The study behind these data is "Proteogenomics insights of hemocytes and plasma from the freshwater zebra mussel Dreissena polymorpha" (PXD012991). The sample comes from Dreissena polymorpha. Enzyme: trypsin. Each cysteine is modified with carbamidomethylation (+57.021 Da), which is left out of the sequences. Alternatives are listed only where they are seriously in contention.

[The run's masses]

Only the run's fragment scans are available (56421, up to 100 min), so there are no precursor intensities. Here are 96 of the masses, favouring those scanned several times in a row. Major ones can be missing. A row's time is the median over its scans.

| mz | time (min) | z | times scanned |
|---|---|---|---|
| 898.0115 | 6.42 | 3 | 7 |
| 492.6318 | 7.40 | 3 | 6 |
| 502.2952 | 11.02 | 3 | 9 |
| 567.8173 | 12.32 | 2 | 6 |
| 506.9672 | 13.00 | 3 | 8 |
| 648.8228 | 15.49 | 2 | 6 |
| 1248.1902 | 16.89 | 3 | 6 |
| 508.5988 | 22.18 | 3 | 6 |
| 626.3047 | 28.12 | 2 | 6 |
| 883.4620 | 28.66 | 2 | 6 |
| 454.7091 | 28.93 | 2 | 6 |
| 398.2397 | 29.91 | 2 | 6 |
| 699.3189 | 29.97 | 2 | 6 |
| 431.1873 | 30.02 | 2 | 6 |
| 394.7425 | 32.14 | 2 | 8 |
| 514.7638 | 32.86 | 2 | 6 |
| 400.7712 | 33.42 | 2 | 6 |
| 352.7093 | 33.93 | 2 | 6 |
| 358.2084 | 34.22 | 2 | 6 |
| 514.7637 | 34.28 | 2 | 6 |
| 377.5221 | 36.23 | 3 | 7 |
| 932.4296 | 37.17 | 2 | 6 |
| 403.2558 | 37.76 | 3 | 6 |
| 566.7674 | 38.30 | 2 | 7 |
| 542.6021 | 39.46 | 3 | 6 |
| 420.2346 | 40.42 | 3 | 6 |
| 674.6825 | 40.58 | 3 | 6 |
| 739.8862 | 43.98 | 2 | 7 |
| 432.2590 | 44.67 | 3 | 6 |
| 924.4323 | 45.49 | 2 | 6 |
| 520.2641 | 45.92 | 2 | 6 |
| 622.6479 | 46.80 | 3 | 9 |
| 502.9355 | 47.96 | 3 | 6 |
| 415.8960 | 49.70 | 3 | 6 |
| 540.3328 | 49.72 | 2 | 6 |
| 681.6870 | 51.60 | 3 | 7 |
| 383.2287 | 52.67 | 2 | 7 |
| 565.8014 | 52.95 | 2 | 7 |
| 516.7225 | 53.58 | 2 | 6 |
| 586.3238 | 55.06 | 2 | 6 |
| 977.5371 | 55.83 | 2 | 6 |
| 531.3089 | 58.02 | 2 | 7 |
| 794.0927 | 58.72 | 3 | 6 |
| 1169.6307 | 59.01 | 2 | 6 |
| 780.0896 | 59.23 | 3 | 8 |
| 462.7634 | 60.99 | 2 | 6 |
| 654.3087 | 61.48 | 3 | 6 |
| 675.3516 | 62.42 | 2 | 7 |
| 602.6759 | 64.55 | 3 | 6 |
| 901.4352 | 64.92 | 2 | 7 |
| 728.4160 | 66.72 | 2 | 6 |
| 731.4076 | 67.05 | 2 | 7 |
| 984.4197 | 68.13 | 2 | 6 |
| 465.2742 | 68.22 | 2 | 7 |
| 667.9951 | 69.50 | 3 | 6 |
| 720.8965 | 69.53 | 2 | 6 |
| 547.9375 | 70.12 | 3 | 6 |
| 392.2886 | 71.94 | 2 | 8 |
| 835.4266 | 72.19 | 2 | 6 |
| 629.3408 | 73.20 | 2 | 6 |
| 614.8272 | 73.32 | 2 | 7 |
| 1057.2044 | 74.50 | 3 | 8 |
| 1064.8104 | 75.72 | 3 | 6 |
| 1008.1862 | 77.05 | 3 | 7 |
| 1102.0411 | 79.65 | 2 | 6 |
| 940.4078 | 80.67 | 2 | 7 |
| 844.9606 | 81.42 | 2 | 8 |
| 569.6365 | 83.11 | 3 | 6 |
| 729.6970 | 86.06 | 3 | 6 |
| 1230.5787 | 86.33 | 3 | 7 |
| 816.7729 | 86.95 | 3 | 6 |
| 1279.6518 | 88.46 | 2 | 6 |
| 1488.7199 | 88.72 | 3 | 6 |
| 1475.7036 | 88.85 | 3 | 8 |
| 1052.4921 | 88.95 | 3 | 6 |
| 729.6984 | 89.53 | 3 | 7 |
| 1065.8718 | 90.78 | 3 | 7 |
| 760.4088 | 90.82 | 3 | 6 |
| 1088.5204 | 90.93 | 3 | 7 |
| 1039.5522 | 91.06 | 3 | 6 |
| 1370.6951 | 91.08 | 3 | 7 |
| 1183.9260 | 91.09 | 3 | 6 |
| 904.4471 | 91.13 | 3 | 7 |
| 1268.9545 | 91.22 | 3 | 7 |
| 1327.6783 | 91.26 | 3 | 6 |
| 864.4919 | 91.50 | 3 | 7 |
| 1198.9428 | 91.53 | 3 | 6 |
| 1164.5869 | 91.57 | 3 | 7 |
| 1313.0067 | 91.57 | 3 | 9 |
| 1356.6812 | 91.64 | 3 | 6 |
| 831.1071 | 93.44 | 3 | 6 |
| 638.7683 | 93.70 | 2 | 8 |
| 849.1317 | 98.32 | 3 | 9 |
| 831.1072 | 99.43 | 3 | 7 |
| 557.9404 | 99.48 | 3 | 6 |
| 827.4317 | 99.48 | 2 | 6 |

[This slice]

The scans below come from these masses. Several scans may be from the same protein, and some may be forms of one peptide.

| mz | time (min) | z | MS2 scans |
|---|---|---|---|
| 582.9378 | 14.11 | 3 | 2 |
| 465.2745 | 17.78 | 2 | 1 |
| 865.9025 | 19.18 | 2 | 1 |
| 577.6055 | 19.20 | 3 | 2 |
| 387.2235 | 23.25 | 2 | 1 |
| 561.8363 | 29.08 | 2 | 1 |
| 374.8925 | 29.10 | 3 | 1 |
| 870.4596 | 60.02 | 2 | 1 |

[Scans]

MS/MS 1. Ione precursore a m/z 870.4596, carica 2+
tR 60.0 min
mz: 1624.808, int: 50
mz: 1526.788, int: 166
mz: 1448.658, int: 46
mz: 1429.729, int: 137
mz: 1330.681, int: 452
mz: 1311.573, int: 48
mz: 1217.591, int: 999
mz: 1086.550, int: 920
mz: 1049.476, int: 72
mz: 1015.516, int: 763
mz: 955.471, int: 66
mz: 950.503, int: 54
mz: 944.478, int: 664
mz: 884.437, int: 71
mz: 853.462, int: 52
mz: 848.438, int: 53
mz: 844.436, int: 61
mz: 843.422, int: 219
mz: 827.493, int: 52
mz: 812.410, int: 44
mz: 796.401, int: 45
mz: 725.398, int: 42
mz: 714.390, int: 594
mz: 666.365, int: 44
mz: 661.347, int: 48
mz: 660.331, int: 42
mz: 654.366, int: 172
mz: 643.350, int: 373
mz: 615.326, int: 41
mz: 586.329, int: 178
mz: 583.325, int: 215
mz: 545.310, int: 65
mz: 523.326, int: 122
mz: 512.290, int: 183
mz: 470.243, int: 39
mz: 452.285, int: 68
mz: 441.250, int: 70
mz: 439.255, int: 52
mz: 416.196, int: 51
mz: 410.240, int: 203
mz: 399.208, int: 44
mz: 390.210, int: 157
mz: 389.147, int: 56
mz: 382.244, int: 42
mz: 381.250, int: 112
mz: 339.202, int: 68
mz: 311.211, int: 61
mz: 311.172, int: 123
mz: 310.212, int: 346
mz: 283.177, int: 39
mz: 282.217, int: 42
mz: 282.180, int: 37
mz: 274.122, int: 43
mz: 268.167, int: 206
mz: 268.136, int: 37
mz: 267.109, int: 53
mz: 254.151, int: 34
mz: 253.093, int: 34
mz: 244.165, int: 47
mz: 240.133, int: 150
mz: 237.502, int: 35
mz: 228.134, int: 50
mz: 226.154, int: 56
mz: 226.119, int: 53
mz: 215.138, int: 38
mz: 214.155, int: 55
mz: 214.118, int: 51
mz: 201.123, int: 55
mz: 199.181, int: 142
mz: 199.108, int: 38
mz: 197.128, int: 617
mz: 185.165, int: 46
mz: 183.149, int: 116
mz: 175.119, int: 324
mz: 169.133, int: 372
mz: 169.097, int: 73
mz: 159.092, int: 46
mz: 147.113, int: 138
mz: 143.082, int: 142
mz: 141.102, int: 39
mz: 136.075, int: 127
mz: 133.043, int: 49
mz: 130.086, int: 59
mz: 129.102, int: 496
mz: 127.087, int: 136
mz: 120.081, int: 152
Peptide matches:
1. AAAPVIMAATEAGPVGGTR 99%
Assigned peaks: 141.10 [int(AP-CO)], 143.08 [b2], 169.10 [int(AP)], 169.13 [int(PV-CO)], 175.12 [y1], 197.13 [int(PV)], 214.12 [b3], 226.12 [int(AGP)], 240.13 [int(AAP)], 254.15 [int(GPV)], 268.17 [int(APV)], 274.12 [int(MAA)], 283.18 [a4], 310.21 [int(PVI)], 311.17 [b4], 339.20 [int(AAPV)], 381.25 [int(APVI)], 382.24 [a5], 390.21 [y4], 410.24 [b5], 441.25 [int(PVIM)], 512.29 [int(PVIMA)], 523.33 [b6], 583.33 [int(PVIMAA)], 586.33 [y6], 643.35 [y7], 654.37 [b7], 714.39 [y8], 725.40 [b8], 843.42 [y9], 944.48 [y10], 1015.52 [y11], 1086.55 [y12], 1217.59 [y13], 1330.68 [y14], 1429.73 [y15], 1526.79 [y16]

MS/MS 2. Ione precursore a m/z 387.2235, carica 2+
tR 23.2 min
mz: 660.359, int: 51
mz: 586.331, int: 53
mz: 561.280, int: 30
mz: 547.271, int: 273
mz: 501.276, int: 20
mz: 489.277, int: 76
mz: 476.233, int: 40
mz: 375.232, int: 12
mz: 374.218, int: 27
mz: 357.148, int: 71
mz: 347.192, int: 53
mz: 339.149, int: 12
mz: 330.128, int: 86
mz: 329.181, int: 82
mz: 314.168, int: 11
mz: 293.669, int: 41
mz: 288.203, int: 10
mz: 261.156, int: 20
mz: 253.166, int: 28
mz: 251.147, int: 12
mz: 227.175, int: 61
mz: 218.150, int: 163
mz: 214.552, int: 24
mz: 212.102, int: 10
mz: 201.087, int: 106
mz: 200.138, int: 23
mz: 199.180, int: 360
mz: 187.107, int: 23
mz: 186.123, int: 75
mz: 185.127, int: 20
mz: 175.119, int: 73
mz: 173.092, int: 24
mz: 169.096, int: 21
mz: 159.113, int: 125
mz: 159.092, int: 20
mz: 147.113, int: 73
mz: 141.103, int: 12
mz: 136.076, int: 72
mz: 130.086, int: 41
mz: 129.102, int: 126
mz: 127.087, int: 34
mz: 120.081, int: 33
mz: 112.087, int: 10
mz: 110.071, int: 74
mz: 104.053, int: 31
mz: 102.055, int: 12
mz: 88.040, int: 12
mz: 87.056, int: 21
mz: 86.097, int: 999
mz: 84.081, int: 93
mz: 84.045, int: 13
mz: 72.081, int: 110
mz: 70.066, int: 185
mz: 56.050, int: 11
Peptide matches:
1. LLAEEAK 98%
Assigned peaks: 84.05 [imm E-H2O], 84.08 [imm K-NH3], 86.10 [imm L/I], 102.06 [imm E], 129.10 [y1-H2O], 130.09 [y1-NH3], 147.11 [y1], 173.09 [int(AE-CO)], 185.13 [int(LA)], 199.18 [a2], 200.14 [y2-H2O], 201.09 [int(AE)], 218.15 [y2], 227.18 [b2], 314.17 [int(LAE)], 329.18 [y3-H2O], 330.13 [int(AEE)], 347.19 [y3], 476.23 [y4], 547.27 [y5], 660.36 [y6]

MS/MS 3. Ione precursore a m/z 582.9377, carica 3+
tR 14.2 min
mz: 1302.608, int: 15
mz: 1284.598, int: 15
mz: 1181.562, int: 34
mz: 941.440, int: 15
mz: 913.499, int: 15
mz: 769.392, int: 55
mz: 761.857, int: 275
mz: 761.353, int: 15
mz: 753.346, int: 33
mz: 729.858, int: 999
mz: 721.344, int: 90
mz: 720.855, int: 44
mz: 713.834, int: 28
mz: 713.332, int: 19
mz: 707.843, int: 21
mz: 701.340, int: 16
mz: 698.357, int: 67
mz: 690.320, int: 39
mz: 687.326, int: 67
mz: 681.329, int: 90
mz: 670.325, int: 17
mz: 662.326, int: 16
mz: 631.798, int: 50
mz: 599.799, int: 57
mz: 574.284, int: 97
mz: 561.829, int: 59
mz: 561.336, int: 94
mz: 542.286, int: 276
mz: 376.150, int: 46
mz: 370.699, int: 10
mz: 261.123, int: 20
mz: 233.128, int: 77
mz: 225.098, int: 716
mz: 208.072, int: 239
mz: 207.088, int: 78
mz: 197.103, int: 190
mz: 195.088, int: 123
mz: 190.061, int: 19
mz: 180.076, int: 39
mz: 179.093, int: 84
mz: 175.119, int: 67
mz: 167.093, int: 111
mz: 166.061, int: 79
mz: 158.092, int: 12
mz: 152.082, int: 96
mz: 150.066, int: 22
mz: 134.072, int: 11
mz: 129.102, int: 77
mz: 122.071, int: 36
Peptide matches:
1. SHPYDTGRAPM(ox)QQSR 90%
Assigned peaks: 158.09 [y1-NH3], 175.12 [y1], 197.10 [a2], 207.09 [b2-H2O], 225.10 [b2], 376.15 [int(PYD)], 542.29 [y10-CH4SO 2+], 574.28 [y10 2+], 599.80 [y11-CH4SO 2+], 631.80 [y11 2+], 681.33 [y12-CH4SO 2+], 690.32 [int(PYDTGR)], 698.36 [y6-CH4SO], 713.33 [y12 2+], 713.83 [y12 2+ M+1], 729.86 [y13-CH4SO 2+], 753.35 [y13-NH3 2+], 761.86 [y13 2+], 769.39 [y7-CH4SO]

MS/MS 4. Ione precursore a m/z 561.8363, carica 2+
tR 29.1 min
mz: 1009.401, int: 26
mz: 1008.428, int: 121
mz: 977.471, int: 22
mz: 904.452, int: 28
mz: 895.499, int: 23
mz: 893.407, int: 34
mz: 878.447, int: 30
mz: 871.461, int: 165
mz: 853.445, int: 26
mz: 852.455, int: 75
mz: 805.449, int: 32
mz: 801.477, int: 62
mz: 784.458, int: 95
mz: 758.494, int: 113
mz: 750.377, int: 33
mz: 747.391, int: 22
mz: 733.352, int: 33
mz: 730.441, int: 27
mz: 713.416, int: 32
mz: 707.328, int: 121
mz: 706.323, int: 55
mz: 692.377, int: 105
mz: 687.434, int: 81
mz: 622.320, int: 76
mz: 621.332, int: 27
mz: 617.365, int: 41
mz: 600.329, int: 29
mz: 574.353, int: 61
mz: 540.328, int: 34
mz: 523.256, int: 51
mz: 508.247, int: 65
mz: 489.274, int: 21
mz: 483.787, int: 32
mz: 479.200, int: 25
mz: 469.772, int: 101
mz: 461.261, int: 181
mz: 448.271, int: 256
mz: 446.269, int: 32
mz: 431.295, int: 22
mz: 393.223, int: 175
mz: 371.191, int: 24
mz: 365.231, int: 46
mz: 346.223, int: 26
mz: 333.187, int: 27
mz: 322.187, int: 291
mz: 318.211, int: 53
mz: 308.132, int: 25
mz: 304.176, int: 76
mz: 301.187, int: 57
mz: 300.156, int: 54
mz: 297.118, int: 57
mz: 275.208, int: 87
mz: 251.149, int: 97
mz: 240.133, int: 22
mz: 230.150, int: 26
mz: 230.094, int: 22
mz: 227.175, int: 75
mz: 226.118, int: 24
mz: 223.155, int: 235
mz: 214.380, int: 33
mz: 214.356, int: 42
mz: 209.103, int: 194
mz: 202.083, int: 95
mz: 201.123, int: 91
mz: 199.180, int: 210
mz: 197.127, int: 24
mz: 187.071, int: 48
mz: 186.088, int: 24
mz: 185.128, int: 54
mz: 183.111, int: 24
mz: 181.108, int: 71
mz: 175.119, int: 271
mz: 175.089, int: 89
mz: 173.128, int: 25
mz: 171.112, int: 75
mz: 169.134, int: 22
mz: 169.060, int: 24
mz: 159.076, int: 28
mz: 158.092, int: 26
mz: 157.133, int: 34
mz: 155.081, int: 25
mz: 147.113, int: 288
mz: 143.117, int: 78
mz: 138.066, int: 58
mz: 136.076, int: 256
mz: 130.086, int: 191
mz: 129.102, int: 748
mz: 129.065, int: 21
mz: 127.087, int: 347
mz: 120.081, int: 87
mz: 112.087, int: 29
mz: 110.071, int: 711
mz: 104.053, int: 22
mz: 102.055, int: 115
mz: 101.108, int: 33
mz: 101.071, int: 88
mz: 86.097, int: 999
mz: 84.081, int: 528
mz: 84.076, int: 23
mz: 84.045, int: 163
Peptide matches:
1. LAHAIGEIK(carb)K 90%
Assigned peaks: 84.05 [imm E-H2O], 84.08 [imm K-NH3], 86.10 [imm L/I], 101.11 [imm K], 102.06 [imm E], 110.07 [imm H], 129.10 [y1-H2O], 130.09 [y1-NH3], 147.11 [y1], 157.13 [a2], 185.13 [b2], 300.16 [int(IGE)], 301.19 [y2-NH3], 304.18 [b3-H2O], 318.21 [y2], 322.19 [b3], 371.19 [int(AIGE)], 393.22 [b4], 431.30 [y3], 461.26 [y8-NH3 2+], 469.77 [y8 2+], 600.33 [y5-NH3], 617.37 [y5], 692.38 [b7], 713.42 [y6-NH3], 730.44 [y6], 784.46 [y7-NH3], 801.48 [y7], 805.45 [b8]

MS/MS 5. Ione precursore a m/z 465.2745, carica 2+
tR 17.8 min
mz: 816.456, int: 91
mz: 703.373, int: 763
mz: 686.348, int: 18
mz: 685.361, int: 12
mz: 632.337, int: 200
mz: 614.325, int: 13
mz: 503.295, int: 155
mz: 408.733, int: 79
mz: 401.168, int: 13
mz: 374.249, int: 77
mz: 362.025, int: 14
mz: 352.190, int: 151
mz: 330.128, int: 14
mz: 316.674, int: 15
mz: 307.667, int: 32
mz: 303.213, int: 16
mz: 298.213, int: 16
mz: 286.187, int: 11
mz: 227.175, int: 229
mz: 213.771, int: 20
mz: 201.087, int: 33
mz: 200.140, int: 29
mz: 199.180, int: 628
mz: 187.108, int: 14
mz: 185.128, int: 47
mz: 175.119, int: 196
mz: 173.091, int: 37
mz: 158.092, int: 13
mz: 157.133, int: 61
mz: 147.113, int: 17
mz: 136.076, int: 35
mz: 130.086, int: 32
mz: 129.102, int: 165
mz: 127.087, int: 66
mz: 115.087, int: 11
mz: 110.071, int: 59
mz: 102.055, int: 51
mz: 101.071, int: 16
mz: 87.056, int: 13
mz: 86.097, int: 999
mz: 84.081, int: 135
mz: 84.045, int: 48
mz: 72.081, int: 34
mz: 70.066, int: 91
Compared with scan 2, this peptide measures about 156.10 Da heavier. Shared peaks include scan 2's b2. Moved by the same mass: that scan's y1 to 303.21 (y2 here), y2 to 374.25 (y3 here), y3 to 503.30 (y4 here), y4 to 632.34 (y5 here), y5 to 703.37 (y6 here).
Peptide matches:
1. LLAEEAKR 99%
Assigned peaks: 84.05 [imm E-H2O], 84.08 [imm K-NH3], 86.10 [imm L/I], 102.06 [imm E], 157.13 [int(LA-CO)], 158.09 [y1-NH3], 173.09 [int(AE-CO)], 175.12 [y1], 185.13 [int(LA)], 199.18 [a2], 200.14 [int(AK)], 201.09 [int(AE)], 227.18 [b2], 286.19 [y2-NH3], 298.21 [b3], 303.21 [y2], 307.67 [y5-H2O 2+], 316.67 [y5 2+], 330.13 [int(AEE)], 352.19 [y6 2+], 374.25 [y3], 401.17 [int(AEEA)], 408.73 [y7 2+], 503.30 [y4], 614.33 [y5-H2O], 632.34 [y5], 685.36 [y6-H2O], 686.35 [y6-NH3], 703.37 [y6], 816.46 [y7]

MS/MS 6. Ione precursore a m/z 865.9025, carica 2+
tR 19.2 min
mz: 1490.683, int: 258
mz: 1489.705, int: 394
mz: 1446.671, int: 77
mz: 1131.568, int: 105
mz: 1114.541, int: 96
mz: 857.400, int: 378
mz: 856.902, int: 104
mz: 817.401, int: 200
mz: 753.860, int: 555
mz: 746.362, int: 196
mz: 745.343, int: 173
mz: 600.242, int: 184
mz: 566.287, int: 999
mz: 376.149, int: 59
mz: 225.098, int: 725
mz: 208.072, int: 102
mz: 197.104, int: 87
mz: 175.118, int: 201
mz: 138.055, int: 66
Against scan 3, the neutral mass is about 16.00 Da lighter. The peaks in common include that scan's b2 and y1. Shifted by that mass, divided by the ion's charge: that scan's y10 2+ to 566.29, y13 2+ to 753.86.
Peptide matches:
1. SHPYDTGRAPMQQSR 90%
Assigned peaks: 175.12 [y1], 197.10 [a2], 225.10 [b2], 376.15 [int(PYD)], 566.29 [y10 2+], 600.24 [b5], 745.34 [y13-NH3 2+], 746.36 [y6], 753.86 [y13 2+], 817.40 [y7], 856.90 [prec-H2O 2+], 1114.54 [y10-NH3], 1131.57 [y10]

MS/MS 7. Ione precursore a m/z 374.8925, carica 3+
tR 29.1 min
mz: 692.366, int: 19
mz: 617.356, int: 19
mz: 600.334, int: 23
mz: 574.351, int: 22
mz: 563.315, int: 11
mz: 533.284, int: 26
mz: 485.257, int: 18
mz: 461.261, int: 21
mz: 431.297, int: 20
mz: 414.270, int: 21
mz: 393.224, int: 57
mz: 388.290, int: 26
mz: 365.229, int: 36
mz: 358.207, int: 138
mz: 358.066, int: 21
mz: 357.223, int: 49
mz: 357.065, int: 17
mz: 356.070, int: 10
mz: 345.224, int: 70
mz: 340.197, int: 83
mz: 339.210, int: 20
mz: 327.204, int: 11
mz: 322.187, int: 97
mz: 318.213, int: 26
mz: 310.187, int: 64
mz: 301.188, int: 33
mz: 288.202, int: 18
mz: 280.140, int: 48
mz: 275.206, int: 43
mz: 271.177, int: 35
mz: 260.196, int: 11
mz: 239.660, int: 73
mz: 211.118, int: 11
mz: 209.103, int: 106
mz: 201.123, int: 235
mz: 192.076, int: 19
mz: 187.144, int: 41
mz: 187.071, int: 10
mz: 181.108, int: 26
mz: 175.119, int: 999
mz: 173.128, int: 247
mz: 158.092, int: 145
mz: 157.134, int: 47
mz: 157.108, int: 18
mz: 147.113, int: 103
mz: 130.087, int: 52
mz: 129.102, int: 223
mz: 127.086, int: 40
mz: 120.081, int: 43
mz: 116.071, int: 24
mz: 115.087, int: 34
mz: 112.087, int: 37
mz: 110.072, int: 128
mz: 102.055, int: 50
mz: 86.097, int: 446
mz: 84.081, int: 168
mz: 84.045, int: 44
Same neutral mass as scan 4, at another charge and at about the same time. Recurring here: scan 4's b3, b4, b7, y1, y2, y3 and y5.
Peptide matches:
1. LAHAIGEIK(carb)K 75%
2. anything else 25%
Assigned peaks: 84.05 [imm E-H2O], 84.08 [imm K-NH3], 86.10 [imm L/I], 102.06 [imm E], 110.07 [imm H], 129.10 [y1-H2O], 130.09 [y1-NH3], 147.11 [y1], 157.13 [a2], 280.14 [int(AHA)], 301.19 [y2-NH3], 318.21 [y2], 322.19 [b3], 365.23 [a4], 393.22 [b4], 414.27 [y3-NH3], 431.30 [y3], 461.26 [y8-NH3 2+], 600.33 [y5-NH3], 617.36 [y5], 692.37 [b7]

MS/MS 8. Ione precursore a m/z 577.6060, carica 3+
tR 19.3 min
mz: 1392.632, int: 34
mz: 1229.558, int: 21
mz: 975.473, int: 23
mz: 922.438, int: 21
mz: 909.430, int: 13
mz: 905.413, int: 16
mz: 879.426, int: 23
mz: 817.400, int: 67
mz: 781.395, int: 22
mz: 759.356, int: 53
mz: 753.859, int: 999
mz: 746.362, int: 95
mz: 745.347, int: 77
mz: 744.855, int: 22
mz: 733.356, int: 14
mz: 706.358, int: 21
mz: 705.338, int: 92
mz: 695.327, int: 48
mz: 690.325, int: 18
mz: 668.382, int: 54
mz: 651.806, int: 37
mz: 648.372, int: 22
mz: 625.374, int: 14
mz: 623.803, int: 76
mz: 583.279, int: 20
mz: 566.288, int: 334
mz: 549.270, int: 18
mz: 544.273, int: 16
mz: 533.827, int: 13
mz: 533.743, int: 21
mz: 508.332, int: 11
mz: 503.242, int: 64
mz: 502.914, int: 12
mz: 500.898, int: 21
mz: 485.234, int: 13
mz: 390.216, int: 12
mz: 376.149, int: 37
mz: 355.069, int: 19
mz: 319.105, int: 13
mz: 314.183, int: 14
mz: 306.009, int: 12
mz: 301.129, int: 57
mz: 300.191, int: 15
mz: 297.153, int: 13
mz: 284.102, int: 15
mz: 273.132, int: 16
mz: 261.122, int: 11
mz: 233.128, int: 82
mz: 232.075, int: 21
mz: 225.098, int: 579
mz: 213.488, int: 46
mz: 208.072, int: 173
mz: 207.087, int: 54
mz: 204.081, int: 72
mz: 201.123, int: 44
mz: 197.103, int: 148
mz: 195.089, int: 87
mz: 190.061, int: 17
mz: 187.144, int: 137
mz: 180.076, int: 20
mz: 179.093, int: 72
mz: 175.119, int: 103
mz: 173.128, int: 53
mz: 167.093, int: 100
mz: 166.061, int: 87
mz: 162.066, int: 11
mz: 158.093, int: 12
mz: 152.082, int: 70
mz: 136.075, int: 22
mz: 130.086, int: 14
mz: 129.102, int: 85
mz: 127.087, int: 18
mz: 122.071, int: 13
Same neutral mass as scan 6, at another charge and at about the same time. The peaks in common include scan 6's b2, y1, y6, y7, y10 2+ and y13 2+.
Peptide matches:
1. SHPYDTGRAPMQQSR 99%
Assigned peaks: 136.08 [imm Y], 158.09 [y1-NH3], 175.12 [y1], 197.10 [a2], 207.09 [b2-H2O], 225.10 [b2], 233.13 [int(PY-CO)], 261.12 [int(PY)], 376.15 [int(PYD)], 566.29 [y10 2+], 623.80 [y11 2+], 690.33 [int(PYDTGR)], 705.34 [y12 2+], 744.86 [y13-H2O 2+], 745.35 [y13-NH3 2+], 746.36 [y6], 753.86 [y13 2+], 817.40 [y7], 1229.56 [y11-NH3], 1392.63 [y12-NH3]

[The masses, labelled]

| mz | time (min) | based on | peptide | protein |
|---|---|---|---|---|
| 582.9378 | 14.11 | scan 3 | SHPYDTGRAPM(ox)QQSR | K Homology domain-containing protein (A0A9D4BAU4) |
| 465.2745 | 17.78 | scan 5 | LLAEEAKR | K Homology domain-containing protein (A0A9D4BAU4) |
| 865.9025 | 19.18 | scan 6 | SHPYDTGRAPMQQSR | K Homology domain-containing protein (A0A9D4BAU4) |
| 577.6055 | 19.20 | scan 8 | SHPYDTGRAPMQQSR | K Homology domain-containing protein (A0A9D4BAU4) |
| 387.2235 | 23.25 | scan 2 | LLAEEAK | K Homology domain-containing protein (A0A9D4BAU4) |
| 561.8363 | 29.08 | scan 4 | LAHAIGEIK(carb)K | K Homology domain-containing protein (A0A9D4BAU4) |
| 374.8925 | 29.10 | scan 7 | LAHAIGEIK(carb)K (uncertain) | K Homology domain-containing protein (A0A9D4BAU4), if the peptide is right |
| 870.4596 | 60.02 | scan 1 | AAAPVIMAATEAGPVGGTR | Dihydrolipoyllysine-residue succinyltransferase component of 2-oxoglutarate dehydrogenase complex, mitochondrial (A0A9D4R9Y1) |

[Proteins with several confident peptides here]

- Scans 2, 3, 4, 5, 6 and 8: 4 peptides of K Homology domain-containing protein (DPMN_083149, A0A9D4BAU4). These scans cover residues 37-44, 154-163 and 461-475 of its 626 residues. Scan 7 may belong here too.